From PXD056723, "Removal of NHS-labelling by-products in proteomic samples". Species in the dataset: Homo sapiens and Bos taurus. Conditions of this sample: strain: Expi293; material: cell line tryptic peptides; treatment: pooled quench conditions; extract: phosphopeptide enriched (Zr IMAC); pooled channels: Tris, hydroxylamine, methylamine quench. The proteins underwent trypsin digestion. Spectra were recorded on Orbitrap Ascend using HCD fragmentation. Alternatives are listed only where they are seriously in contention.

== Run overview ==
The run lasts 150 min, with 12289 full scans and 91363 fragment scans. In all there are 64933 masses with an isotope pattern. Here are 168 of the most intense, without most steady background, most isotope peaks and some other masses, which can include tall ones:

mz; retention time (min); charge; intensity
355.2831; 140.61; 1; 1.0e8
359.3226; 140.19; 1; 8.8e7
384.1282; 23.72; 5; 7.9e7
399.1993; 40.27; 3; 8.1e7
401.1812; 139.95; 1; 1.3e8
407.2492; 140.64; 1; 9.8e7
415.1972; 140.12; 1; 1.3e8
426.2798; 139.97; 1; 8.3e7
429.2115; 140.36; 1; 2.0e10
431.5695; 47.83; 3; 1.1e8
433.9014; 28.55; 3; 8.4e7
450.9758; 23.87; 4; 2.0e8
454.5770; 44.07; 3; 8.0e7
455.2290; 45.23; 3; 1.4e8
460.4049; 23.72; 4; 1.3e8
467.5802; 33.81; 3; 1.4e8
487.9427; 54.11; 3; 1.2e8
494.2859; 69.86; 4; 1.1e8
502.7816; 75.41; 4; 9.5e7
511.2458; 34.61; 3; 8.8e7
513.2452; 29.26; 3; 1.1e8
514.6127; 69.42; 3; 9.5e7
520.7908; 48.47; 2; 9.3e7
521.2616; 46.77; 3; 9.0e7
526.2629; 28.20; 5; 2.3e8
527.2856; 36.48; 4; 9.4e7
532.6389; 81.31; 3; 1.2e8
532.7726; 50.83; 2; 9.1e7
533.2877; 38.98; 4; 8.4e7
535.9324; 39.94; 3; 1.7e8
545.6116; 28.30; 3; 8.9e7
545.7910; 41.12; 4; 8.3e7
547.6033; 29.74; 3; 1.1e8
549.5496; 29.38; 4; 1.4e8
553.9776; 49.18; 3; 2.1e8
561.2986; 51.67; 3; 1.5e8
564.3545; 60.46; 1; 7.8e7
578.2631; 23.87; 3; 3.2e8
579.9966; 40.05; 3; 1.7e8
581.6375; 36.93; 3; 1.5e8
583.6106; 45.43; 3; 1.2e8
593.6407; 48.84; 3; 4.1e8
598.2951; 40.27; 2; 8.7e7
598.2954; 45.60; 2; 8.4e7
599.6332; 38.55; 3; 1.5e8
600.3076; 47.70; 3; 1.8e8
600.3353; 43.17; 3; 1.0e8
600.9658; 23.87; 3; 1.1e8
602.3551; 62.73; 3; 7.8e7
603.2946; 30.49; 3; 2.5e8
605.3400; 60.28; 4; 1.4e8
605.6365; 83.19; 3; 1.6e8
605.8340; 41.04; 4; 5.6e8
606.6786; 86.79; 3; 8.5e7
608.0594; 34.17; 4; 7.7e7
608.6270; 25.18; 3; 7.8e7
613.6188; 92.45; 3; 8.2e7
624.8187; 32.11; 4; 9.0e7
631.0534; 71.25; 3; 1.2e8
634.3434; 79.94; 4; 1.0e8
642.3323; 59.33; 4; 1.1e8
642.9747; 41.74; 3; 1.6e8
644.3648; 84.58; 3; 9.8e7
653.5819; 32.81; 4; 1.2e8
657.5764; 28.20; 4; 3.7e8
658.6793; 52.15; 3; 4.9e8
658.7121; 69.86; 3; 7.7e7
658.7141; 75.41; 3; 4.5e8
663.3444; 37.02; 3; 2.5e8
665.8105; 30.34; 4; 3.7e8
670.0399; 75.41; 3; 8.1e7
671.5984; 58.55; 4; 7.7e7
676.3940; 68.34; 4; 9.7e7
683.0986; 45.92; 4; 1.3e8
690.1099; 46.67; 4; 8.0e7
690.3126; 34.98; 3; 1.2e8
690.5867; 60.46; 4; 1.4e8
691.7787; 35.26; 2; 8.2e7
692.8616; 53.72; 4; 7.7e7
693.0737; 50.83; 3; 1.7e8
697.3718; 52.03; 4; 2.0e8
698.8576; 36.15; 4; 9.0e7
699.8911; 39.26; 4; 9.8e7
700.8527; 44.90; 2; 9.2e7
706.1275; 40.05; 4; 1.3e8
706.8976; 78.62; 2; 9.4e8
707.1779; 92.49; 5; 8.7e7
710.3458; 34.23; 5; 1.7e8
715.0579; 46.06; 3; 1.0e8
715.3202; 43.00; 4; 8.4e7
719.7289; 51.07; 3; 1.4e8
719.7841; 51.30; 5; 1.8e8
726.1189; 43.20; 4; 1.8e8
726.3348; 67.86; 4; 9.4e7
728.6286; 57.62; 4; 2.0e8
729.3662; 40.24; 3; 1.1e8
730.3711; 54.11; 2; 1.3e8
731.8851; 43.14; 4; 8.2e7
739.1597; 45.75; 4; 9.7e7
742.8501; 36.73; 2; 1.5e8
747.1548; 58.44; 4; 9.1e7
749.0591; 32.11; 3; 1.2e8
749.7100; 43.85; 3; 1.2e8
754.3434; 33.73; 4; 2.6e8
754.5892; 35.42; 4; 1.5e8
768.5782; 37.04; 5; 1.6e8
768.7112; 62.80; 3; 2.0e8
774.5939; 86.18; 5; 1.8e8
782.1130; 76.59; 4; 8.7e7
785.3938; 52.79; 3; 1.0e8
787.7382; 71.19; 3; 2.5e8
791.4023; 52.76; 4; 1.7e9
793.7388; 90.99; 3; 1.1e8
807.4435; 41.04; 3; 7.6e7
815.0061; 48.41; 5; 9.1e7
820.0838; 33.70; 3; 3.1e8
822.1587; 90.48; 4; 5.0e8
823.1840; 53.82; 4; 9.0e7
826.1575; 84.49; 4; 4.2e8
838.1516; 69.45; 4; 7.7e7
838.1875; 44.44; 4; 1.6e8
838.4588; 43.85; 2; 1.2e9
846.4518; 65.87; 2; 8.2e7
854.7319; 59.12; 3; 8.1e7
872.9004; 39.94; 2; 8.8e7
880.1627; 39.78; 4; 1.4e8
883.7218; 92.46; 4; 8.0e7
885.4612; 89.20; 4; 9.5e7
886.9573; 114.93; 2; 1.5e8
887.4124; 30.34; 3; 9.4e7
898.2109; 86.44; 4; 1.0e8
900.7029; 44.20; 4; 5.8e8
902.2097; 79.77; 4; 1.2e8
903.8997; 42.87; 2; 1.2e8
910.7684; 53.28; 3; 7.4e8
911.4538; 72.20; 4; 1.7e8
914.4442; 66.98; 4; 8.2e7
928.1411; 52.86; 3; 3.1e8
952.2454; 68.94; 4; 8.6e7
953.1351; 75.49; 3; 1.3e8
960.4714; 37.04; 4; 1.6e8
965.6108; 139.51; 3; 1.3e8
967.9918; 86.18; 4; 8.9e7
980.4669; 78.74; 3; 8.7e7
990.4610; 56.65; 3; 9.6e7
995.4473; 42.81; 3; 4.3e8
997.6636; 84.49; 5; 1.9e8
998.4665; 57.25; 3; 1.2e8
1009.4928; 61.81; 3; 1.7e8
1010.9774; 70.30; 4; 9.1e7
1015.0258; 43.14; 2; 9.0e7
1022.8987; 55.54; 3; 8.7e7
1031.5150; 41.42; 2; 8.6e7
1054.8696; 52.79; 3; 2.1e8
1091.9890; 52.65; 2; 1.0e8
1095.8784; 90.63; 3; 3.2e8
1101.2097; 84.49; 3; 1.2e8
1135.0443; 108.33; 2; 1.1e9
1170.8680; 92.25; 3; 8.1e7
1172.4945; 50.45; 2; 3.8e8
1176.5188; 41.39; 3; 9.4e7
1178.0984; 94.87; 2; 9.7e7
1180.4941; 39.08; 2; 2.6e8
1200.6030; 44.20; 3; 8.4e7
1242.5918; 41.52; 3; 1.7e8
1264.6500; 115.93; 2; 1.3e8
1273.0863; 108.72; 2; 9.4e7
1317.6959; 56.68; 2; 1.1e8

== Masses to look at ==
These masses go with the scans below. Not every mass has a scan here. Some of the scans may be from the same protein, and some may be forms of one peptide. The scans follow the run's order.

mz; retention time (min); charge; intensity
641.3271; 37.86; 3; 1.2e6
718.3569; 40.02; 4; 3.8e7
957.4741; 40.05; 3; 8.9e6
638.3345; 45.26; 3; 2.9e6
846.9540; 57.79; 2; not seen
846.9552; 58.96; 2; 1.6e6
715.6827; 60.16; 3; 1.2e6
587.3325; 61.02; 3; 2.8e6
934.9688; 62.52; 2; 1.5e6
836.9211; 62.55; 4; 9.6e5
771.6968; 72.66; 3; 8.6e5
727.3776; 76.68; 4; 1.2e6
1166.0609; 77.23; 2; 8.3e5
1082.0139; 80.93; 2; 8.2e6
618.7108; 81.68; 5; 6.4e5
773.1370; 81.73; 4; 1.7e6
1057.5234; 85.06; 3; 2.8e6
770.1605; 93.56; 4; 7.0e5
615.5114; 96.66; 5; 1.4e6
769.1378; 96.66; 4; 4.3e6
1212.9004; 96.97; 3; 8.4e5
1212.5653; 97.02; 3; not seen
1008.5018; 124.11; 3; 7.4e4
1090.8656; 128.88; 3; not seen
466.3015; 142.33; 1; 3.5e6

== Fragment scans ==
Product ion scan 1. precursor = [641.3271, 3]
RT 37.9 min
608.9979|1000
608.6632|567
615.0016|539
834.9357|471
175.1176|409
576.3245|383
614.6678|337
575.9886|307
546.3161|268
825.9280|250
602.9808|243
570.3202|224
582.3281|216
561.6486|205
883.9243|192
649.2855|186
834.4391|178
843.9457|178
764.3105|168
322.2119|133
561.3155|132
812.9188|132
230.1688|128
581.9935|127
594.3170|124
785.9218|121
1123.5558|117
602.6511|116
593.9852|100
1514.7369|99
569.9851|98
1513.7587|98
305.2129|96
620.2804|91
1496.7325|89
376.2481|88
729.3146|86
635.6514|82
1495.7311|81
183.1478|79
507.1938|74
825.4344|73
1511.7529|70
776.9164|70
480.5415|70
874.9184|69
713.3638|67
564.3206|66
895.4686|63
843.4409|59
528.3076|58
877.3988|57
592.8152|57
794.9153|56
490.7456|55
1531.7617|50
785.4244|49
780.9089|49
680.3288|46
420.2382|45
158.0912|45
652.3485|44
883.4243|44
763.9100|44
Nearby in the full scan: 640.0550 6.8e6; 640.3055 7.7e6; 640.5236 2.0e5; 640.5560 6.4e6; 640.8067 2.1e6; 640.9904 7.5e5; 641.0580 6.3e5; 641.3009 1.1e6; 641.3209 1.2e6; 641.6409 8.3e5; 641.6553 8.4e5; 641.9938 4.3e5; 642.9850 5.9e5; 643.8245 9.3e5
First choice: [+304.2071]-ATS[+79.9663]PK[+304.2071]ELGC[+57.0215]DR (confidence 80%); else [+304.2071]-AT[+79.9663]SPK[+304.2071]ELGC[+57.0215]DR (confidence 20%)
From: Probable ATP-dependent RNA helicase DDX20 (DDX20, Q9UHI6)
What each peak is (first sequence): 158.0912 y1-NH3 | 175.1176 y1 | 305.2129 intact tag | 376.2481 b1 | 507.1938 y4 | 546.3161 b3-H3PO4 | 608.6632 precursor-H3PO4+++ | 608.9979 precursor-H3PO4+++ 13C | 620.2804 y5 | 635.6514 precursor-NH3+++ | 825.4344 b10-H3PO4++

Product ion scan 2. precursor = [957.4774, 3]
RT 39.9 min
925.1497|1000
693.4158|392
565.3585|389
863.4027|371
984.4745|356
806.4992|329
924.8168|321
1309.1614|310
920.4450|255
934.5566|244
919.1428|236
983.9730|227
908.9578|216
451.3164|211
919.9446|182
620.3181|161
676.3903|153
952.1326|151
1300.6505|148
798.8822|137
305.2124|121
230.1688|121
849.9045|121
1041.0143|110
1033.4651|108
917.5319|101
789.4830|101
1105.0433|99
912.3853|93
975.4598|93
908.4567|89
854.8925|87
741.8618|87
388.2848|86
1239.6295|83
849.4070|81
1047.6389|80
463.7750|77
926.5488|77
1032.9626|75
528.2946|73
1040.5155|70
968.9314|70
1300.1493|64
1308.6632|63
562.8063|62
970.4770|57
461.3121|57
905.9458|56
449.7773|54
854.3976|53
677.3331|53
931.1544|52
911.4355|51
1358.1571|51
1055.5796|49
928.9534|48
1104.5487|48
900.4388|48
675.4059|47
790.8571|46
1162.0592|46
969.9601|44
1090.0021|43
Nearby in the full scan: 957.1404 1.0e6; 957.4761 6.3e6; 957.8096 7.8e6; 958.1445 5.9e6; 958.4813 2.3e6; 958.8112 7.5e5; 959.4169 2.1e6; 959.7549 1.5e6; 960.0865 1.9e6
First choice: [+304.2071]-RVTQHES[+79.9663]DNENEIQIQNK[+304.2071] (confidence 99%)
From: Zinc finger MYM-type protein 4 (ZMYM4, Q5VZL5)
What each peak is: 305.2124 intact tag | 451.3164 y1 | 461.3121 b1 | 463.7750 b5++ | 528.2946 b6++ | 562.8063 b7-H3PO4++ | 565.3585 y2 | 620.3181 b8-H3PO4++ | 675.4059 y3-H2O | 676.3903 y3-NH3 | 677.3331 b9-H3PO4++ | 693.4158 y3 | 741.8618 b10-H3PO4++ | 789.4830 b4 | 798.8822 b11-H3PO4++ | 806.4992 y4 | 863.4027 b12-H3PO4++ | 912.3853 b12++ | 917.5319 y5-NH3 | 919.9446 b13-H3PO4++ | 920.4450 b13-H3PO4++ 13C | 924.8168 precursor-H3PO4+++ | 925.1497 precursor-H3PO4+++ 13C | 926.5488 b5 | 934.5566 y5 | 968.9314 b13++ | 983.9730 b14-H3PO4++ | 984.4745 b14-H3PO4++ 13C | 1032.9626 b14++ | 1033.4651 b14++ 13C | 1040.5155 b15-H3PO4++ | 1041.0143 b15-H3PO4++ 13C | 1047.6389 y6 | 1055.5796 b6 | 1104.5487 b16-H3PO4++ | 1105.0433 b16-H3PO4++ 13C | 1239.6295 b8-H3PO4

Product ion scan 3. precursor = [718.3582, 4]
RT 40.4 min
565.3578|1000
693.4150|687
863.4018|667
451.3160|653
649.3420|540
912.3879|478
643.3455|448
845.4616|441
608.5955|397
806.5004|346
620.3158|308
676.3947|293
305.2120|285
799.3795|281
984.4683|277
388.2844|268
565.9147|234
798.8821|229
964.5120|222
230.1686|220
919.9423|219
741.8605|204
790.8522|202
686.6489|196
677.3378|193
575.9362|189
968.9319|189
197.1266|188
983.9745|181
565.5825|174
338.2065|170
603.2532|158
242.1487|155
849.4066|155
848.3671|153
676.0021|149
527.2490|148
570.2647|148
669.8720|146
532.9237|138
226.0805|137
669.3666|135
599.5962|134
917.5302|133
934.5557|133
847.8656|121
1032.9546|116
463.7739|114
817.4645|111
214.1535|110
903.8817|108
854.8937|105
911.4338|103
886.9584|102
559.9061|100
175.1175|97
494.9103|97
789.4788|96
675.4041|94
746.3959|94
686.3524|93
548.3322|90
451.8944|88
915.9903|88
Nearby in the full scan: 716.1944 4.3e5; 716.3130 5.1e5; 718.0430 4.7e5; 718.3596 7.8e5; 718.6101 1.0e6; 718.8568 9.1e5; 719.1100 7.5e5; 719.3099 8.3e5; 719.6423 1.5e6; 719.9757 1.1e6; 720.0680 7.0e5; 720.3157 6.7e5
The same neutral mass as scan 2, at another charge and at about the same time. Shared peaks include that scan's b12++, b13++, b14++, y1, y2, y3, y4 and y5.
First choice: [+304.2071]-RVTQHES[+79.9663]DNENEIQIQNK[+304.2071] (confidence 99%)
From: Zinc finger MYM-type protein 4 (ZMYM4, Q5VZL5)
What each peak is: 214.1535 internal IQ-CO | 242.1487 internal IQ | 305.2120 intact tag | 451.3160 y1 | 463.7739 b5++ | 548.3322 y2-NH3 | 565.3578 y2 | 565.5825 b11+++ | 565.9147 b11+++ 13C | 608.5955 b12+++ | 620.3158 b8-H3PO4++ | 675.4041 y3-H2O | 676.3947 y3-NH3 | 677.3378 b9-H3PO4++ | 693.4150 y3 | 741.8605 b10-H3PO4++ | 789.4788 b4 | 790.8522 b10++ | 798.8821 b11-H3PO4++ | 799.3795 b11-H3PO4++ 13C | 806.5004 y4 | 847.8656 b11++ | 848.3671 b11++ 13C | 863.4018 b12-H3PO4++ | 903.8817 b12-NH3++ | 912.3879 b12++ | 917.5302 y5-NH3 | 919.9423 b13-H3PO4++ | 934.5557 y5 | 968.9319 b13++ | 983.9745 b14-H3PO4++ | 984.4683 b14-H3PO4++ 13C | 1032.9546 b14++

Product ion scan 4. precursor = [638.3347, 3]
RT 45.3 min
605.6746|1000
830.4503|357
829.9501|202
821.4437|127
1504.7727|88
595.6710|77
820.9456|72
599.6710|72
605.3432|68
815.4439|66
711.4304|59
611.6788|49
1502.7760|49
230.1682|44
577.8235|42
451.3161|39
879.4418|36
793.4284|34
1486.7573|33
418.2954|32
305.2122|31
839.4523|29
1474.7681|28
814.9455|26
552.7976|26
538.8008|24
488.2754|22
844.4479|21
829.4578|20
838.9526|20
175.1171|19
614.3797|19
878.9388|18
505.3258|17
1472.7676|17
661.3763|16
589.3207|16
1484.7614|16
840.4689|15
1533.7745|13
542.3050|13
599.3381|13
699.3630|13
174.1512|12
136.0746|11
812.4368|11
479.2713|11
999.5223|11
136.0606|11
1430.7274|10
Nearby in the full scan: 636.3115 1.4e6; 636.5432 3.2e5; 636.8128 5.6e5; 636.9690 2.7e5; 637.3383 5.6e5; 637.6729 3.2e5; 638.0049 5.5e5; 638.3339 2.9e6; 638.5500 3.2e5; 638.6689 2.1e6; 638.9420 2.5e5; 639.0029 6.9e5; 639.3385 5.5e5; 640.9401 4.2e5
First choice: [+304.2071]-LSS[+79.9663]SASREPYK[+304.2071] (confidence 50%); else [+304.2071]-LSSS[+79.9663]ASREPYK[+304.2071] (confidence 45%)
From: YTH domain-containing protein 1 (YTHDC1, Q96MU7)
What each peak is (first sequence): 136.0746 immonium Y | 305.2122 intact tag | 418.2954 b1 | 451.3161 y1 | 488.2754 b7-H3PO4++ | 505.3258 b2 | 542.3050 y6++ | 552.7976 b8-H3PO4++ | 577.8235 y7++ | 605.6746 precursor-H3PO4+++ | 614.3797 y2 | 661.3763 b4-H3PO4 | 699.3630 y10-H3PO4++ | 711.4304 y3 | 840.4689 y4

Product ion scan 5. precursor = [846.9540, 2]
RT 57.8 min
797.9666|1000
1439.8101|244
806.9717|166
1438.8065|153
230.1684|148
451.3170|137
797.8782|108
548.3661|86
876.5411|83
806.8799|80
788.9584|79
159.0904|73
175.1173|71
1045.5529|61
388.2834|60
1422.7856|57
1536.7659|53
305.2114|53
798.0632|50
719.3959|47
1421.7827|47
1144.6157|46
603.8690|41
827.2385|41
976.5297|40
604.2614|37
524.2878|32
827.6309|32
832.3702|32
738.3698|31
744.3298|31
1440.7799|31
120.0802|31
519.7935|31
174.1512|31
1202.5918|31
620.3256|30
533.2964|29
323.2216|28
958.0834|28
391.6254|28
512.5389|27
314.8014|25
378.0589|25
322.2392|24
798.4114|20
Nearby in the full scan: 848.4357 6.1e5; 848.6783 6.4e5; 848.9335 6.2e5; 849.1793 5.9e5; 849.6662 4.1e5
First choice: [+304.2071]-NNSVSGLS[+79.9663]VK[+304.2071] (confidence 95%)
From: Probable ATP-dependent RNA helicase DDX20 (DDX20, Q9UHI6)
What each peak is: 305.2114 intact tag | 451.3170 y1 | 533.2964 b2 | 620.3256 b3 | 719.3959 b4 | 797.9666 precursor-H3PO4++ | 876.5411 y6-H3PO4 | 976.5297 b7 | 1045.5529 b8-H3PO4 | 1144.6157 b9-H3PO4

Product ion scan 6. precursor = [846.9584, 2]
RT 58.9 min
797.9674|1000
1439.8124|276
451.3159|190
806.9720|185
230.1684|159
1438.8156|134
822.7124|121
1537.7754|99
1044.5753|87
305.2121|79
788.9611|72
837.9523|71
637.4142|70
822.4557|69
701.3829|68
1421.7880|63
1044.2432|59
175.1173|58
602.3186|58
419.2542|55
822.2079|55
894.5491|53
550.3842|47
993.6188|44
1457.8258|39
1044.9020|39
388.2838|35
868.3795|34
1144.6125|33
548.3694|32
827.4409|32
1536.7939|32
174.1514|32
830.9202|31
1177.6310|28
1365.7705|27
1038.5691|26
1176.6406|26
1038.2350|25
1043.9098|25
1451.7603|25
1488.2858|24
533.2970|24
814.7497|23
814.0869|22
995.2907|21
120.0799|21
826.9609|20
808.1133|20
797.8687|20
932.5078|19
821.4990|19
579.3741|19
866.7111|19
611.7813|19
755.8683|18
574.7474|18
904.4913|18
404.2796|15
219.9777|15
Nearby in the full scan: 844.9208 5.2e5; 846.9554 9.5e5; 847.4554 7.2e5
First choice: [+304.2071]-NNS[+79.9663]VSGLSVK[+304.2071] (confidence 99%)
From: Probable ATP-dependent RNA helicase DDX20 (DDX20, Q9UHI6)
What each peak is: 305.2121 intact tag | 419.2542 b1 | 451.3159 y1 | 533.2970 b2 | 550.3842 y2 | 602.3186 b3-H3PO4 | 637.4142 y3 | 701.3829 b4-H3PO4 | 797.9674 precursor-H3PO4++ | 837.9523 precursor-H2O++ | 868.3795 b5-H2O | 894.5491 y6 | 993.6188 y7 | 1144.6125 b9-H3PO4

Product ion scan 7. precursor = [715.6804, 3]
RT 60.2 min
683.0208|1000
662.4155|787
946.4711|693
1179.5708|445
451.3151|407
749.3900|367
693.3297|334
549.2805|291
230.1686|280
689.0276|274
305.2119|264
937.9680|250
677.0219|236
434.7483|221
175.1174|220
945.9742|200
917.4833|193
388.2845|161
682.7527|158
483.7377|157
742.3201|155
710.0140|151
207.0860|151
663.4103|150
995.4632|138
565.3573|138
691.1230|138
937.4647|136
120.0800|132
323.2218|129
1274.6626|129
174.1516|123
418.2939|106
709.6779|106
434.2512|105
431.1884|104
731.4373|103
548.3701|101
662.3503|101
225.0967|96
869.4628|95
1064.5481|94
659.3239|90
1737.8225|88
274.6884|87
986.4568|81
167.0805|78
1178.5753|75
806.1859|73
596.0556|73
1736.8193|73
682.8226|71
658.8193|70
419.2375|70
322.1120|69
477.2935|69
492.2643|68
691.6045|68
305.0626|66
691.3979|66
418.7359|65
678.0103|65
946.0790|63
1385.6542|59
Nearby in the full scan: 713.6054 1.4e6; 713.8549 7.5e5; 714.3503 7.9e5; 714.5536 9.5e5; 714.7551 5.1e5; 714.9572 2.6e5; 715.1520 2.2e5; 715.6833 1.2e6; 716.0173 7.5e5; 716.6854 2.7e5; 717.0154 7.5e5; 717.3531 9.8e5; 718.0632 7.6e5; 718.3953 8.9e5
First choice: [+304.2071]-EDLSPAFDHS[+79.9663]PNK[+304.2071] (confidence 99%)
From: Tyrosine-protein phosphatase non-receptor type 2 (PTPN2, P17706)
What each peak is: 120.0800 immonium F | 305.0626 internal HS[+79.9663] | 305.2119 intact tag | 431.1884 internal PAFD | 434.2512 b1 | 434.7483 y5-H3PO4++ | 451.3151 y1 | 483.7377 y5++ | 492.2643 y6-H3PO4++ | 549.2805 b2 | 565.3573 y2 | 658.8193 b9++ | 659.3239 b9++ 13C | 662.3503 b3 | 662.4155 y3 | 683.0208 precursor-H3PO4+++ | 693.3297 b10-H3PO4++ | 709.6779 precursor-H2O+++ | 710.0140 precursor-NH3+++ | 731.4373 y4-H3PO4 | 742.3201 b10++ | 749.3900 b4 | 917.4833 b6 | 1064.5481 b7 | 1179.5708 b8 | 1385.6542 b10-H3PO4

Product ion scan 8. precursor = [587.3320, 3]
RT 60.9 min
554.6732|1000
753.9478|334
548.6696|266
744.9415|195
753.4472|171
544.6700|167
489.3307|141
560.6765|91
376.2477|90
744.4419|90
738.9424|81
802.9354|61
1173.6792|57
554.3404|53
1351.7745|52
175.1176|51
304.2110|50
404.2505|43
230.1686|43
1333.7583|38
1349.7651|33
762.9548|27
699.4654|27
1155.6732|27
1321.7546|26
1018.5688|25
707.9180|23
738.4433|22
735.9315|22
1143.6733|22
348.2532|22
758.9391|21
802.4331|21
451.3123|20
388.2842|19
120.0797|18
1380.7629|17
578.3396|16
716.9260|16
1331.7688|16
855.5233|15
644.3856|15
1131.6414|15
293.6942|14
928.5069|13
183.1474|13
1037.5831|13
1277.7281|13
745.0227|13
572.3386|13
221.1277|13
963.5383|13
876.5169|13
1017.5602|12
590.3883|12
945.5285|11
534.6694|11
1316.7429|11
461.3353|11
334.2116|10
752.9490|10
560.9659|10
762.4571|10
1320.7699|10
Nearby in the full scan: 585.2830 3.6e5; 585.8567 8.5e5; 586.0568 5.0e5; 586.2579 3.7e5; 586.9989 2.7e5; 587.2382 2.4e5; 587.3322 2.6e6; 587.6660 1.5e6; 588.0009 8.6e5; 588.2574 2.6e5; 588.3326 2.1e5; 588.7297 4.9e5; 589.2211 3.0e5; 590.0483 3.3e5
First choice: [+304.2071]-ALPLSS[+79.9663]AEK[+304.2071]R (confidence 80%); else [+304.2071]-ALPLS[+79.9663]SAEK[+304.2071]R (confidence 15%)
From: Endoribonuclease Dicer (DICER1, Q9UPY3)
What each peak is (first sequence): 175.1176 y1 | 304.2110 y2++ | 348.2532 a1 | 376.2477 b1 | 404.2505 y4++ | 461.3353 a2 | 489.3307 b2 | 554.6732 precursor-H3PO4+++ | 590.3883 y2-NH3 | 699.4654 b4 | 855.5233 b6-H3PO4 | 876.5169 y5-H3PO4 | 963.5383 y6-H3PO4 | 1173.6792 y8-H3PO4

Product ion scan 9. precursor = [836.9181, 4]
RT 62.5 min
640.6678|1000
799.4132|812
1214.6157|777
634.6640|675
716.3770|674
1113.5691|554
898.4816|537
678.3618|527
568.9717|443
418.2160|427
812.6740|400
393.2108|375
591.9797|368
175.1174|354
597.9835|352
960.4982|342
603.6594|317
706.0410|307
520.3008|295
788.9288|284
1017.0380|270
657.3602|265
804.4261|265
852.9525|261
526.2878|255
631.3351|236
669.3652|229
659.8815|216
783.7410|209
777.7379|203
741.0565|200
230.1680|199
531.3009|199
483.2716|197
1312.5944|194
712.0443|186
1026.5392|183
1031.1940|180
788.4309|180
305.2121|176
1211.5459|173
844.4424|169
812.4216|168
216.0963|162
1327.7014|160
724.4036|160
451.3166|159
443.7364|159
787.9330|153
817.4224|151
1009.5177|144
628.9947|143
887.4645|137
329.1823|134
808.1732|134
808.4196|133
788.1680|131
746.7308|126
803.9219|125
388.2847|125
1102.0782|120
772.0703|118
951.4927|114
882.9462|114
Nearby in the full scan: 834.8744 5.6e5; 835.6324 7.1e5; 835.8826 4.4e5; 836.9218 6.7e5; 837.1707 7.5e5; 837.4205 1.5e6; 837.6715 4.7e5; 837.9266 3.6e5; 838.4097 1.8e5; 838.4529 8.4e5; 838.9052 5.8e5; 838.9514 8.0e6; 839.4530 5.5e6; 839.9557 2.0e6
First choice: [+304.2071]-SQHQTK[+304.2071]EEQSQITSQVT[+79.9663]GQIGWR (confidence 98%)
From: AP-2 complex subunit mu (AP2M1, Q96CW1)
What each peak is: 175.1174 y1 | 216.0963 internal QS | 305.2121 intact tag | 329.1823 b3++ | 393.2108 b4++ | 418.2160 y3 | 443.7364 b5++ | 483.2716 b7+++ | 520.3008 b2 | 526.2878 b8+++ | 531.3009 y4 | 568.9717 b9+++ | 597.9835 b10+++ | 640.6678 b11+++ | 657.3602 b3 | 659.8815 b6++ | 678.3618 b12+++ | 712.0443 b13+++ | 716.3770 y6 | 724.4036 b7++ | 741.0565 b14+++ | 783.7410 b15+++ | 788.9288 b8++ | 799.4132 y7-H3PO4 | 812.4216 precursor-H3PO4++++ | 812.6740 precursor-H3PO4++++ 13C | 844.4424 b9-NH3++ | 852.9525 b9++ | 887.4645 b10-H2O++ | 898.4816 y8-H3PO4 | 951.4927 b11-H2O++ | 960.4982 b11++ | 1017.0380 b12++ | 1026.5392 y9-H3PO4 | 1102.0782 b14-H2O++ | 1113.5691 y10-H3PO4 | 1211.5459 y10 | 1214.6157 y11-H3PO4 | 1312.5944 y11 | 1327.7014 y12-H3PO4

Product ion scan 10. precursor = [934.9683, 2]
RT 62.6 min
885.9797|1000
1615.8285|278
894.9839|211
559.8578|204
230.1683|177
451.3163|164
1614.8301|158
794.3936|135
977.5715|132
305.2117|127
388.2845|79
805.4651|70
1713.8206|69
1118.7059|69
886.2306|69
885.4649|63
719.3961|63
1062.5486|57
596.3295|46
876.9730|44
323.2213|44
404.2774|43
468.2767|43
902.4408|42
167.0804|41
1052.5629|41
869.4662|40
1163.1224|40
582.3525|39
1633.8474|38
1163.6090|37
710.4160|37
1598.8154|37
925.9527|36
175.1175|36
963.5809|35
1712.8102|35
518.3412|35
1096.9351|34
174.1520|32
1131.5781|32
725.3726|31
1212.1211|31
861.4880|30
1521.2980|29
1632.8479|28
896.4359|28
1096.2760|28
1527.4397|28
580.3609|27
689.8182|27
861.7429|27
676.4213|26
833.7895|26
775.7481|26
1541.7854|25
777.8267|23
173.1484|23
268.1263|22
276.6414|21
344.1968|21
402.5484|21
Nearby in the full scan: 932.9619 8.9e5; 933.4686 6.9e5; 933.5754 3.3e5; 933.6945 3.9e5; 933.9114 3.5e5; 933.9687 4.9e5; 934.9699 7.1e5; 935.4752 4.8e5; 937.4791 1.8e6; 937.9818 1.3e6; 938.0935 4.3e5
First choice: [+304.2071]-YQES[+79.9663]PGIQMK[+304.2071] (confidence 99%)
From: Probable ATP-dependent RNA helicase DDX20 (DDX20, Q9UHI6)
What each peak is: 305.2117 intact tag | 451.3163 y1 | 468.2767 b1 | 582.3525 y2 | 596.3295 b2 | 710.4160 y3 | 725.3726 b3 | 794.3936 b4-H3PO4 | 885.9797 precursor-H3PO4++ | 925.9527 precursor-H2O++ | 977.5715 y6

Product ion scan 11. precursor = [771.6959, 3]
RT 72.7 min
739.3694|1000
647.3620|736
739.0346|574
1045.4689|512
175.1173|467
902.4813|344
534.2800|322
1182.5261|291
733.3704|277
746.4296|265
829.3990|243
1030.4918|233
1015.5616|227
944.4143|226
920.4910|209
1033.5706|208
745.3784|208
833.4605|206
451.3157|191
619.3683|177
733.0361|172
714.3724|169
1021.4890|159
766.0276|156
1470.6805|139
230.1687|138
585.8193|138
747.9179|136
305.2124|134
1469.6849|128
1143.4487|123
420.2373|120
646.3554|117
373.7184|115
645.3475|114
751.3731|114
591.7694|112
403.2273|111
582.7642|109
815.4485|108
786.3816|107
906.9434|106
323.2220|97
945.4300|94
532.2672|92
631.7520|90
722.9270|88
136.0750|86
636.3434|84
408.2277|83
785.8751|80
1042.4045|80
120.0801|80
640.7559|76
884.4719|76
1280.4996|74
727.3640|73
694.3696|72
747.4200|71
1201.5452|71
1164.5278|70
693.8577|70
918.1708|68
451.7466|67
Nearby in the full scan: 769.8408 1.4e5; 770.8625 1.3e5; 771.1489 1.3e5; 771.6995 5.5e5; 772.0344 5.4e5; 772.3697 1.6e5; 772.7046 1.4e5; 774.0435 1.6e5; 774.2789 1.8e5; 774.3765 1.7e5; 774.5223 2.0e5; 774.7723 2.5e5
First choice: [+304.2071]-DNLVSSIHTDDS[+79.9663]LEVER (confidence 99%)
From: Zinc finger MYM-type protein 4 (ZMYM4, Q5VZL5)
What each peak is: 175.1173 y1 | 305.2124 intact tag | 403.2273 y3 | 420.2373 b1 | 532.2672 y4 | 534.2800 b2 | 585.8193 b8++ | 591.7694 y10-H3PO4++ | 619.3683 a3 | 631.7520 y10-H2O++ | 636.3434 b9++ | 640.7559 y10++ | 645.3475 y5 | 647.3620 b3 | 693.8577 b10++ | 714.3724 y6-H3PO4 | 739.0346 precursor-H3PO4+++ | 739.3694 precursor-H3PO4+++ 13C | 746.4296 b4 | 751.3731 b11++ | 785.8751 b12-H3PO4++ | 786.3816 b12-H3PO4++ 13C | 815.4485 b5-H2O | 829.3990 y7-H3PO4 | 833.4605 b5 | 902.4813 b6-H2O | 906.9434 b14-H3PO4++ | 920.4910 b6 | 944.4143 y8-H3PO4 | 1015.5616 b7-H2O | 1033.5706 b7 | 1042.4045 y8 | 1045.4689 y9-H3PO4 | 1143.4487 y9 | 1182.5261 y10-H3PO4 | 1280.4996 y10 | 1469.6849 y13-H3PO4 | 1470.6805 y13-H3PO4 13C

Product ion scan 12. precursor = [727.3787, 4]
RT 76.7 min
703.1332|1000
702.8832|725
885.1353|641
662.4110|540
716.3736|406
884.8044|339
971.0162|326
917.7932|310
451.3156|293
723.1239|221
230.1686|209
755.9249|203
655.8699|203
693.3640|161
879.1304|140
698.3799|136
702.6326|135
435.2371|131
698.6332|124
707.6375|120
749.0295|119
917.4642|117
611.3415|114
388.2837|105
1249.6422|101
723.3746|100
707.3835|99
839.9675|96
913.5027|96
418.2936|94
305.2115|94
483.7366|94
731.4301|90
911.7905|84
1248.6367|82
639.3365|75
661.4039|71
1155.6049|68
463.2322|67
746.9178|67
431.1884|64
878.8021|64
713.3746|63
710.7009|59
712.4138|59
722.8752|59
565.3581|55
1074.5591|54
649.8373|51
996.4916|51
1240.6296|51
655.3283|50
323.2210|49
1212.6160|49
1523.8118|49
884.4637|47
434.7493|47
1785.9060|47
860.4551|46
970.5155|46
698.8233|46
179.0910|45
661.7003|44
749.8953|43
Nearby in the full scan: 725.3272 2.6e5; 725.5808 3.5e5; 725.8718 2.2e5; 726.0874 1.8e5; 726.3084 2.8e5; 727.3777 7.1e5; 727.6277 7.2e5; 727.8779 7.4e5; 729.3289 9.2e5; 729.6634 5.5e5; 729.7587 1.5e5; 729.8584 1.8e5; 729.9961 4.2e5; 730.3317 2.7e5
Against scan 7, this peptide measures about 761.47 Da heavier. Recurring here: scan 7's y1, y2, y3 and y5++.
First choice: [+304.2071]-ELSK[+304.2071]EDLSPAFDHS[+79.9663]PNK[+304.2071] (confidence 98%)
From: Tyrosine-protein phosphatase non-receptor type 2 (PTPN2, P17706)
What each peak is: 305.2115 intact tag | 431.1884 internal PAFD | 434.7493 y5-H3PO4++ | 451.3156 y1 | 483.7366 y5++ | 565.3581 y2 | 649.8373 y9-H3PO4++ | 655.8699 b6++ | 662.4110 y3 | 693.3640 b13+++ | 698.8233 y9++ | 702.8832 precursor-H3PO4++++ | 703.1332 precursor-H3PO4++++ 13C | 712.4138 b7++ | 722.8752 precursor-H2O++++ | 723.1239 precursor-NH3++++ | 723.3746 precursor-NH3++++ 13C | 731.4301 y4-H3PO4 | 746.9178 b8-H2O++ | 749.0295 b14+++ | 749.8953 y11-H3PO4++ | 755.9249 b8++ | 839.9675 b10++ | 913.5027 b11++ | 971.0162 b12++

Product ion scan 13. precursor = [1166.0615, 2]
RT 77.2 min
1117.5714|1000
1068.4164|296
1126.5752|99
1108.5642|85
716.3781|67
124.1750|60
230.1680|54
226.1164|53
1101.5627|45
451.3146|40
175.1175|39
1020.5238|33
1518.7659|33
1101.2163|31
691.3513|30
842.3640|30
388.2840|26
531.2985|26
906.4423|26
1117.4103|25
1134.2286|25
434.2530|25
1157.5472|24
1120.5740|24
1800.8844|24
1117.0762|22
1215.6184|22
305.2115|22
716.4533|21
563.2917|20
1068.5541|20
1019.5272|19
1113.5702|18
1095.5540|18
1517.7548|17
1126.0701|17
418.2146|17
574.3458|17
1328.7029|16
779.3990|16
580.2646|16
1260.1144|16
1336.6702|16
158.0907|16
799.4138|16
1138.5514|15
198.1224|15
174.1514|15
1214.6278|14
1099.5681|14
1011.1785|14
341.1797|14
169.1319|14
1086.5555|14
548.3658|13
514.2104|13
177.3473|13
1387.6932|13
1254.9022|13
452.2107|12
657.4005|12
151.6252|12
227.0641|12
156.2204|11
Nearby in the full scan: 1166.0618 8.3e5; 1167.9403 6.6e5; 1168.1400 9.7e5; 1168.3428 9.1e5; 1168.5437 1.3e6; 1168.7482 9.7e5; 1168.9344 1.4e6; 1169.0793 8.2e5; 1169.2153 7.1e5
Against scan 9, the neutral mass is about 1013.53 Da lighter. Shared peaks include that scan's y1, y3, y4 and y6.
First choice: [+304.2071]-EEQSQITSQVT[+79.9663]GQIGWR (confidence 60%); else [+304.2071]-EEQSQITS[+79.9663]QVTGQIGWR (confidence 25%)
From: AP-2 complex subunit mu (AP2M1, Q96CW1)
What each peak is (first sequence): 158.0907 y1-NH3 | 175.1175 y1 | 305.2115 intact tag | 418.2146 y3 | 434.2530 b1 | 531.2985 y4 | 563.2917 b2 | 691.3513 b3 | 716.3781 y6 | 799.4138 y7-H3PO4 | 906.4423 b5 | 1019.5272 b6 | 1113.5702 y10-H3PO4 | 1117.0762 precursor-H3PO4++ | 1120.5740 b7 | 1157.5472 precursor-NH3++ | 1214.6278 y11-H3PO4 | 1517.7548 b11-H3PO4

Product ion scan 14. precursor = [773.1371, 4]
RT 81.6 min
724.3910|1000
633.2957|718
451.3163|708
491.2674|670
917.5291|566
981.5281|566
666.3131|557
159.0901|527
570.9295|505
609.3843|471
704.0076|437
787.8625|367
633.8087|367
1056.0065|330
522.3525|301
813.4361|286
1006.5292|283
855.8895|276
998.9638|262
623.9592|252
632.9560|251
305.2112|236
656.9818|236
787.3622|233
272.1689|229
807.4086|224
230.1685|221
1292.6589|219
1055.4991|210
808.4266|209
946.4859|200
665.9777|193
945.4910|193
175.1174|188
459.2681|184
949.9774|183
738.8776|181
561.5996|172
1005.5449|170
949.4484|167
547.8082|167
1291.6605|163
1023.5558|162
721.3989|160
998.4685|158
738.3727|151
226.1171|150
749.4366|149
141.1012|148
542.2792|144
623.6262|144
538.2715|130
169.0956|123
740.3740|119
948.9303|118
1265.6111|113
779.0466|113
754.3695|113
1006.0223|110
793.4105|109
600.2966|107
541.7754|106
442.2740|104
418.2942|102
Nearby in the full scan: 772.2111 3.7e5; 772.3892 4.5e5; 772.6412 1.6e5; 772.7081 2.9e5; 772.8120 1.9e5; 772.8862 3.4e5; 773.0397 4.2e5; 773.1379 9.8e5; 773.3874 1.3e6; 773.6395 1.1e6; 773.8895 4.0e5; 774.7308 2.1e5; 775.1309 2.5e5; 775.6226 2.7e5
First choice: [+304.2071]-LSSESHHGGS[+79.9663]PIHWVLPAGM[+15.9949]SAK[+304.2071] (confidence 99%)
From: YTH domain-containing protein 1 (YTHDC1, Q96MU7)
What each peak is: 159.0901 immonium W | 226.1171 internal PAG | 305.2112 intact tag | 418.2942 b1 | 451.3163 y1 | 459.2681 y7-CH4SO++ | 491.2674 y7++ | 522.3525 y2 | 541.7754 b7++ | 547.8082 y8++ | 570.9295 b13+++ | 609.3843 y3 | 632.9560 b14+++ | 665.9777 b15+++ | 721.3989 b4 | 738.3727 b12-H3PO4++ | 738.8776 b12-H3PO4++ 13C | 749.4366 y5-CH4SO | 787.3622 b12++ | 787.8625 b12++ 13C | 808.4266 b5 | 813.4361 y5 | 855.8895 b13++ | 917.5291 y7-CH4SO | 945.4910 b6 | 946.4859 b6 13C | 948.9303 b14++ | 981.5281 y7 | 998.4685 b15++ | 998.9638 b15++ 13C | 1006.0223 b16-H3PO4++ | 1265.6111 b10-H3PO4

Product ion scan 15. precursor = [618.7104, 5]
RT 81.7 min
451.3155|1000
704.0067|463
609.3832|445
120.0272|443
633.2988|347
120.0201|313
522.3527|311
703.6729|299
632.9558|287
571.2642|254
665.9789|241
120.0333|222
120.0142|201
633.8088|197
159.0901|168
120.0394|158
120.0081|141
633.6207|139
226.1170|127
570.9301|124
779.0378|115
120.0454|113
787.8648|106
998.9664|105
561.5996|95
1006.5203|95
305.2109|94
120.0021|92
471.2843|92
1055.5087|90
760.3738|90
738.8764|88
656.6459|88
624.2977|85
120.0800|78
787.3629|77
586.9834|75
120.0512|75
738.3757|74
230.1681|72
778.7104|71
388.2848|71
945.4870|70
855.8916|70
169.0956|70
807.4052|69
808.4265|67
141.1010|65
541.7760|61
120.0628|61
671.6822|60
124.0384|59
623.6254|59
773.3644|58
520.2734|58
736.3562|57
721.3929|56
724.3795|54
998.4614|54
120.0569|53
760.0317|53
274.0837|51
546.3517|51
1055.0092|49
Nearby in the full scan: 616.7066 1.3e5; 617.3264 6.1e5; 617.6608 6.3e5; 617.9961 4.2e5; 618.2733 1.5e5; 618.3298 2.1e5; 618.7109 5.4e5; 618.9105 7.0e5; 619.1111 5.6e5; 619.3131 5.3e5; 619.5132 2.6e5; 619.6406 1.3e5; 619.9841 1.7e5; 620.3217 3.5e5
The same neutral mass as scan 14, at another charge and at about the same time. Shared peaks include that scan's b13++, b13+++, b14+++, b15++, b15+++, y1, y2 and y3.
First choice: [+304.2071]-LSSESHHGGS[+79.9663]PIHWVLPAGM[+15.9949]SAK[+304.2071] (confidence 99%)
From: YTH domain-containing protein 1 (YTHDC1, Q96MU7)
What each peak is: 159.0901 immonium W | 226.1170 internal PAG | 305.2109 intact tag | 451.3155 y1 | 522.3527 y2 | 541.7760 b7++ | 570.9301 b13+++ | 571.2642 b13+++ 13C | 609.3832 y3 | 632.9558 b14+++ | 665.9789 b15+++ | 703.6729 b16+++ | 704.0067 b16+++ 13C | 721.3929 b4 | 738.3757 b12-H3PO4++ | 738.8764 b12-H3PO4++ 13C | 778.7104 b19+++ | 779.0378 b19+++ 13C | 787.3629 b12++ | 787.8648 b12++ 13C | 808.4265 b5 | 855.8916 b13++ | 945.4870 b6 | 998.4614 b15++ | 998.9664 b15++ 13C | 1055.0092 b16++ | 1055.5087 b16++ 13C

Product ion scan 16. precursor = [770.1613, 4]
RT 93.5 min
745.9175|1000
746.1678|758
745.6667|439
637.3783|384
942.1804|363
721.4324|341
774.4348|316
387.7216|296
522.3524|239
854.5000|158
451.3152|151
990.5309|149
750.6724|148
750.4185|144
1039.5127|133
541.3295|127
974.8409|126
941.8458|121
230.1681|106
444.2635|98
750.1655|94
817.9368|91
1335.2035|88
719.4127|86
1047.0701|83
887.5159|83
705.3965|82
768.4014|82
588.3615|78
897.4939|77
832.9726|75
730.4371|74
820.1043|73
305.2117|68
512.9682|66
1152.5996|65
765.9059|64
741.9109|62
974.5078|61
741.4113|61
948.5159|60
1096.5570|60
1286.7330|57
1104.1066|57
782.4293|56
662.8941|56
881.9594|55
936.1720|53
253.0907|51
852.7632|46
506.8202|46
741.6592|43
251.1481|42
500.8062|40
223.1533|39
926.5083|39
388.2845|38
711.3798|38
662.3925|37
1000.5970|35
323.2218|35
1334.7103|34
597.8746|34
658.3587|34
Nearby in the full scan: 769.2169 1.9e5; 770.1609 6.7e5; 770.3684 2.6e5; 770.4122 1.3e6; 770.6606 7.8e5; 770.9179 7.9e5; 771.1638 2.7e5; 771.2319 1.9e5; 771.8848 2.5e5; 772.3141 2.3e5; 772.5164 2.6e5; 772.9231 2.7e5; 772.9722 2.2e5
First choice: [+304.2071]-K[+304.2071]QFS[+79.9663]LENVQEGEILHDAK[+304.2071] (confidence 99%)
From: NEDD4-binding protein 1 (N4BP1, O75113)
What each peak is: 223.1533 internal LH-CO | 251.1481 internal LH | 253.0907 internal HD | 305.2117 intact tag | 387.7216 y4++ | 444.2635 y5++ | 451.3152 y1 | 500.8062 y6++ | 506.8202 b3++ | 522.3524 y2 | 541.3295 b4-H3PO4++ | 597.8746 b5-H3PO4++ | 637.3783 y3 | 658.3587 y9++ | 662.3925 b6-H3PO4++ | 662.8941 b6-H3PO4++ 13C | 711.3798 b6++ | 719.4127 b7-H3PO4++ | 745.6667 precursor-H3PO4++++ | 745.9175 precursor-H3PO4++++ 13C | 746.1678 precursor-H3PO4++++ 13C2 | 765.9059 precursor-NH3++++ | 768.4014 b7++ | 774.4348 y4 | 817.9368 b8++ | 832.9726 b9-H3PO4++ | 852.7632 b16+++ | 881.9594 b9++ | 887.5159 y5 | 897.4939 b10-H3PO4++ | 990.5309 b12-H3PO4++ | 1000.5970 y6 | 1039.5127 b12++ | 1047.0701 b13-H3PO4++ | 1152.5996 b14++

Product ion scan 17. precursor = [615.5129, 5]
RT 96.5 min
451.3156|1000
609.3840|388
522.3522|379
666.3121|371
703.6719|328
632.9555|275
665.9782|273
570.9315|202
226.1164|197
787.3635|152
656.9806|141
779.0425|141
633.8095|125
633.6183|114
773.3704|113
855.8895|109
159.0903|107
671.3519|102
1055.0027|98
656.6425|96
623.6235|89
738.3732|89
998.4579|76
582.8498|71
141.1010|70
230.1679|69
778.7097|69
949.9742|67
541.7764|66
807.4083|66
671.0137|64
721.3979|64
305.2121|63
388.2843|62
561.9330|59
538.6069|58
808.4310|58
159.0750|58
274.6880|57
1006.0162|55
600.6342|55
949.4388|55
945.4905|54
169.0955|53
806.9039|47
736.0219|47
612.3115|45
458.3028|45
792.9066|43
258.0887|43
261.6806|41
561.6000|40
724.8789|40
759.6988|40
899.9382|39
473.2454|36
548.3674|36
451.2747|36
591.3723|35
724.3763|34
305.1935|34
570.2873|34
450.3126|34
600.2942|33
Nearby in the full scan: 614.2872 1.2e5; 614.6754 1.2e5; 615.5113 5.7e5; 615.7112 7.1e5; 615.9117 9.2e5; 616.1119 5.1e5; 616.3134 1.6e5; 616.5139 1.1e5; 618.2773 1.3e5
Relative to scan 15, the neutral mass is about 15.99 Da lighter. Shared peaks include that scan's b15++, b15+++, b16++, b16+++, b19+++, y1, y2 and y3.
First choice: [+304.2071]-LSSESHHGGS[+79.9663]PIHWVLPAGMSAK[+304.2071] (confidence 99%)
From: YTH domain-containing protein 1 (YTHDC1, Q96MU7)
What each peak is: 141.1010 internal PA-CO | 159.0750 internal SA | 159.0903 immonium W | 169.0955 internal PA | 226.1164 internal PAG | 261.6806 y2++ | 305.1935 y3++ | 305.2121 intact tag | 451.3156 y1 | 473.2454 b6++ | 522.3522 y2 | 541.7764 b7++ | 570.2873 b8++ | 570.9315 b13+++ | 591.3723 y3-H2O | 609.3840 y3 | 632.9555 b14+++ | 665.9782 b15+++ | 666.3121 b15+++ 13C | 703.6719 b16+++ | 721.3979 b4 | 736.0219 b17+++ | 738.3732 b12-H3PO4++ | 759.6988 b18+++ | 778.7097 b19+++ | 779.0425 b19+++ 13C | 787.3635 b12++ | 806.9039 b13-H3PO4++ | 807.4083 b13-H3PO4++ 13C | 808.4310 b5 | 855.8895 b13++ | 899.9382 b14-H3PO4++ | 945.4905 b6 | 998.4579 b15++ | 1006.0162 b16-H3PO4++ | 1055.0027 b16++

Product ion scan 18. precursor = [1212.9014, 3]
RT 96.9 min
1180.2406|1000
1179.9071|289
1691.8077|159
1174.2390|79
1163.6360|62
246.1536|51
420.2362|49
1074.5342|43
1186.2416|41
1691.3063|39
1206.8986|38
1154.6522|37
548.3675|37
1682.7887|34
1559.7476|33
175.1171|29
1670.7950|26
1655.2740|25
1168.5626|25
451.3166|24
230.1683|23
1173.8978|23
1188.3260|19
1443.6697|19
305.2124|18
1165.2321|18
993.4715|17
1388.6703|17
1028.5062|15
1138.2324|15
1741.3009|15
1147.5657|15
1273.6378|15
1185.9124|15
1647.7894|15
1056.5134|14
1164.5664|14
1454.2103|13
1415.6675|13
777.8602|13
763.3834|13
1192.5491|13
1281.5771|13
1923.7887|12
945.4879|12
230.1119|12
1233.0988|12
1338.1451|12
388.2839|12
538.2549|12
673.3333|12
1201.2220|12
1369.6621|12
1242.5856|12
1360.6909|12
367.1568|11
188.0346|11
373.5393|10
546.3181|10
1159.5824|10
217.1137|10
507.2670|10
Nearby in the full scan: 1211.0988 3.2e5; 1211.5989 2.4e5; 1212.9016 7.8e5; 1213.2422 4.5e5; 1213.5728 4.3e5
First choice: [+304.2071]-DSQQTEFTQNAATGLNIS[+79.9663]RDETVLQEEAR selected as M+1 (confidence 30%); else [+304.2071]-DSQQTEFTQNAAT[+79.9663]GLNISRDETVLQEEAR selected as M+1 (confidence 30%); else [+304.2071]-DSQQTEFTQNAAT[+79.9663]GLN[+0.9840]ISRDETVLQEEAR (confidence 25%); else [+304.2071]-DSQQTEFT[+79.9663]QNAATGLNISRDETVLQEEAR selected as M+1 (confidence 5%)
From: NEDD4-binding protein 1 (N4BP1, O75113)
What each peak is (first sequence): 175.1171 y1 | 230.1119 internal ATG | 246.1536 y2 | 305.2124 intact tag | 420.2362 b1 | 507.2670 b2 | 673.3333 y11++ | 763.3834 b4 | 945.4879 y8 | 993.4715 b6 | 1056.5134 y9-H2O | 1074.5342 y9 | 1179.9071 precursor-H3PO4+++ | 1180.2406 precursor-H3PO4+++ 13C | 1206.8986 precursor-NH3+++ | 1281.5771 b20++ | 1559.7476 y28-H3PO4++

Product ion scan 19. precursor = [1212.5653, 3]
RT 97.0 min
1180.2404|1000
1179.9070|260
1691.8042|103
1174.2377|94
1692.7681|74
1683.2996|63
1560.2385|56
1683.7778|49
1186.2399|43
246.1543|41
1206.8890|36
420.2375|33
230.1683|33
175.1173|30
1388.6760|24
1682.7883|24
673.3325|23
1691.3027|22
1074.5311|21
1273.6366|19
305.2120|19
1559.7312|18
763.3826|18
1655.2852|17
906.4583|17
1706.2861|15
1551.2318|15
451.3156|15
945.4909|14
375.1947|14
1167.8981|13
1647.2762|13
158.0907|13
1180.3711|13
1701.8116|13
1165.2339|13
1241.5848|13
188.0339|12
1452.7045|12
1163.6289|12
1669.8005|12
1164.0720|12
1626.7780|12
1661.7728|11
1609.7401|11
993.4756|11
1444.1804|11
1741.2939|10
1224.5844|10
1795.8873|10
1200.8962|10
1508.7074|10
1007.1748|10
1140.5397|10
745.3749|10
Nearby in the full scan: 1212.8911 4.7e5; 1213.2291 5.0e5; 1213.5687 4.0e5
First choice: [+304.2071]-DSQQTEFTQNAATGLNIS[+79.9663]RDETVLQEEAR (confidence 85%)
From: NEDD4-binding protein 1 (N4BP1, O75113)
What each peak is: 158.0907 y1-NH3 | 175.1173 y1 | 246.1543 y2 | 305.2120 intact tag | 375.1947 y3 | 420.2375 b1 | 673.3325 y11++ | 745.3749 y6 | 763.3826 b4 | 906.4583 y16-H3PO4++ | 945.4909 y8 | 993.4756 b6 | 1074.5311 y9 | 1140.5397 b7 | 1179.9070 precursor-H3PO4+++ | 1180.2404 precursor-H3PO4+++ 13C | 1206.8890 precursor-NH3+++ | 1241.5848 b8 | 1559.7312 y28-H3PO4++ | 1560.2385 y28-H3PO4++ 13C

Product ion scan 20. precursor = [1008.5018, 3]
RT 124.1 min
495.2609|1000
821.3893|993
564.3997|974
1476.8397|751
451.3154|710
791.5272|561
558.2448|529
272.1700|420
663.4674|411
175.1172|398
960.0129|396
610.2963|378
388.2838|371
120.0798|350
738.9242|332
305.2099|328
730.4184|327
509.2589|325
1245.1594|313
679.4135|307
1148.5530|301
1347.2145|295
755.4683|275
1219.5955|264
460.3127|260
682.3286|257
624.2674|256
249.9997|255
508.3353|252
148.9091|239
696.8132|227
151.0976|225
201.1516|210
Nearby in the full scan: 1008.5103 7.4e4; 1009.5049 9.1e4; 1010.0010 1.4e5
First choice: [+304.2071]-STSDGS[+79.9663]PVMAVMPGTTDTIQVLK[+304.2071] (confidence 65%); else [+304.2071]-STS[+79.9663]DGSPVMAVMPGTTDTIQVLK[+304.2071] (confidence 10%); else [+304.2071]-S[+79.9663]TSDGSPVMAVMPGTTDTIQVLK[+304.2071] (confidence 10%)
From: Endoribonuclease Dicer (DICER1, Q9UPY3)
What each peak is (first sequence): 305.2099 intact tag | 451.3154 y1 | 564.3997 y2 | 663.4674 y3 | 730.4184 y11-NH3++ | 738.9242 y11++ | 791.5272 y4 | 821.3893 b6-H3PO4 | 1148.5530 b9-H3PO4 | 1219.5955 b10-H3PO4 | 1476.8397 y11

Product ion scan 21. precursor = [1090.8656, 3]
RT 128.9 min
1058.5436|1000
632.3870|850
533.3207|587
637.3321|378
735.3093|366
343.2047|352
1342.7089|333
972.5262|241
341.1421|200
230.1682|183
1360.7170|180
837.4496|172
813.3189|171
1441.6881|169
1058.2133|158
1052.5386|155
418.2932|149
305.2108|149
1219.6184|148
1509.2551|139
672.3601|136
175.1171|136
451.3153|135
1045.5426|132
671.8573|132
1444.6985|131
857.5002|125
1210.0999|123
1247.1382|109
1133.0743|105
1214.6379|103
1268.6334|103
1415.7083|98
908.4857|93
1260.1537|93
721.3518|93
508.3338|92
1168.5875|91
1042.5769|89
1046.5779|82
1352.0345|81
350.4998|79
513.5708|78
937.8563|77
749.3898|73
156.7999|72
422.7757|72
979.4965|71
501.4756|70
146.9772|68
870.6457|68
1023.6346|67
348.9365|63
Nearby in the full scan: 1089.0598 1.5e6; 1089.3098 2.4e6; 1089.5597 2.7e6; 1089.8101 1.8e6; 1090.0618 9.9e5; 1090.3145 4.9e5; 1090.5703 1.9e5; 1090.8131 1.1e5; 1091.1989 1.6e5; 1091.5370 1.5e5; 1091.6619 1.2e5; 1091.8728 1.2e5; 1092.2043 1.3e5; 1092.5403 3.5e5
First choice: [+304.2071]-IDVPQDLEDDLTATPLSHATVPQS[+79.9663]PAR (confidence 99%)
From: SNF-related serine/threonine-protein kinase (SNRK, Q9NRH2)
What each peak is: 175.1171 y1 | 305.2108 intact tag | 341.1421 internal PQD | 343.2047 y3 | 418.2932 b1 | 533.3207 b2 | 632.3870 b3 | 637.3321 y6-H3PO4 | 671.8573 y13-H3PO4++ | 672.3601 y13-H3PO4++ 13C | 735.3093 y6 | 837.4496 y8-H3PO4 | 857.5002 b5 | 908.4857 y9-H3PO4 | 972.5262 b6 | 1045.5426 y10-H3PO4 | 1058.2133 precursor-H3PO4+++ | 1133.0743 b18++ | 1168.5875 b19++ | 1210.0999 b20-H2O++ | 1214.6379 b8 | 1268.6334 b21++ | 1342.7089 y13-H3PO4 | 1415.7083 b24-H3PO4++ | 1444.6985 b10

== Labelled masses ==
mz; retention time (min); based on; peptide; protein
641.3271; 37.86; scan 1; [+304.2071]-ATS[+79.9663]PK[+304.2071]ELGC[+57.0215]DR (site uncertain); DDX20
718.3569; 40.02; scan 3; [+304.2071]-RVTQHES[+79.9663]DNENEIQIQNK[+304.2071]; ZMYM4
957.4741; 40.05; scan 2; [+304.2071]-RVTQHES[+79.9663]DNENEIQIQNK[+304.2071]; ZMYM4
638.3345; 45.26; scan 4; [+304.2071]-LSS[+79.9663]SASREPYK[+304.2071] (site uncertain); YTHDC1
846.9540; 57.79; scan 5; [+304.2071]-NNSVSGLS[+79.9663]VK[+304.2071]; DDX20
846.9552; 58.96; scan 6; [+304.2071]-NNS[+79.9663]VSGLSVK[+304.2071]; DDX20
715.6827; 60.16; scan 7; [+304.2071]-EDLSPAFDHS[+79.9663]PNK[+304.2071]; PTPN2
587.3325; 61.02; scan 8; [+304.2071]-ALPLSS[+79.9663]AEK[+304.2071]R (site uncertain); DICER1
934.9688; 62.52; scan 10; [+304.2071]-YQES[+79.9663]PGIQMK[+304.2071]; DDX20
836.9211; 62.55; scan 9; [+304.2071]-SQHQTK[+304.2071]EEQSQITSQVT[+79.9663]GQIGWR; AP2M1
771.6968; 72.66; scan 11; [+304.2071]-DNLVSSIHTDDS[+79.9663]LEVER; ZMYM4
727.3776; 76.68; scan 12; [+304.2071]-ELSK[+304.2071]EDLSPAFDHS[+79.9663]PNK[+304.2071]; PTPN2
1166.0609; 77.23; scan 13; [+304.2071]-EEQSQITSQVT[+79.9663]GQIGWR (site uncertain); AP2M1
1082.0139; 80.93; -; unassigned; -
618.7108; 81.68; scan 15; [+304.2071]-LSSESHHGGS[+79.9663]PIHWVLPAGM[+15.9949]SAK[+304.2071]; YTHDC1
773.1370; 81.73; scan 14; [+304.2071]-LSSESHHGGS[+79.9663]PIHWVLPAGM[+15.9949]SAK[+304.2071]; YTHDC1
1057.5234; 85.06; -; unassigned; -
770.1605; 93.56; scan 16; [+304.2071]-K[+304.2071]QFS[+79.9663]LENVQEGEILHDAK[+304.2071]; N4BP1
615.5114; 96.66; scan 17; [+304.2071]-LSSESHHGGS[+79.9663]PIHWVLPAGMSAK[+304.2071]; YTHDC1
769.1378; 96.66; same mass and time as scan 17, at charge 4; [+304.2071]-LSSESHHGGS[+79.9663]PIHWVLPAGMSAK[+304.2071]; YTHDC1
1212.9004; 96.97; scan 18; [+304.2071]-DSQQTEFTQNAATGLNIS[+79.9663]RDETVLQEEAR selected as M+1 (modification uncertain); N4BP1
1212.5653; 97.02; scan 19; [+304.2071]-DSQQTEFTQNAATGLNIS[+79.9663]RDETVLQEEAR; N4BP1
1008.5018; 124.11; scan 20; [+304.2071]-STSDGS[+79.9663]PVMAVMPGTTDTIQVLK[+304.2071] (site uncertain); DICER1
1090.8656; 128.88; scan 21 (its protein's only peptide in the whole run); [+304.2071]-IDVPQDLEDDLTATPLSHATVPQS[+79.9663]PAR; SNRK (rests on one peptide)
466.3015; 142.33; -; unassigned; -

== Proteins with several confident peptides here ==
- Scans 1, 5, 6 and 10: 3 peptides of Probable ATP-dependent RNA helicase DDX20 (DDX20, Q9UHI6). These scans cover residues 498-507, 530-540 and 711-720 of its 824 residues.
- Scans 2, 3 and 11: 2 peptides of Zinc finger MYM-type protein 4 (ZMYM4, Q5VZL5). These scans cover residues 99-133 of its 1548 residues.
- Scans 4, 14, 15 and 17: 2 peptides of YTH domain-containing protein 1 (YTHDC1, Q96MU7). These scans cover residues 117-127 and 415-437 of its 727 residues.
- Scans 7 and 12: 2 peptides of Tyrosine-protein phosphatase non-receptor type 2 (PTPN2, P17706). These scans cover residues 291-307 of its 415 residues.
- Scans 8 and 20: 2 peptides of Endoribonuclease Dicer (DICER1, Q9UPY3). These scans cover residues 1011-1020 and 1250-1272 of its 1922 residues.
- Scans 9 and 13: 2 peptides of AP-2 complex subunit mu (AP2M1, Q96CW1). These scans cover residues 140-162 of its 435 residues.
- Scans 16, 18 and 19: 2 peptides of NEDD4-binding protein 1 (N4BP1, O75113). These scans cover residues 209-237 and 297-314 of its 896 residues.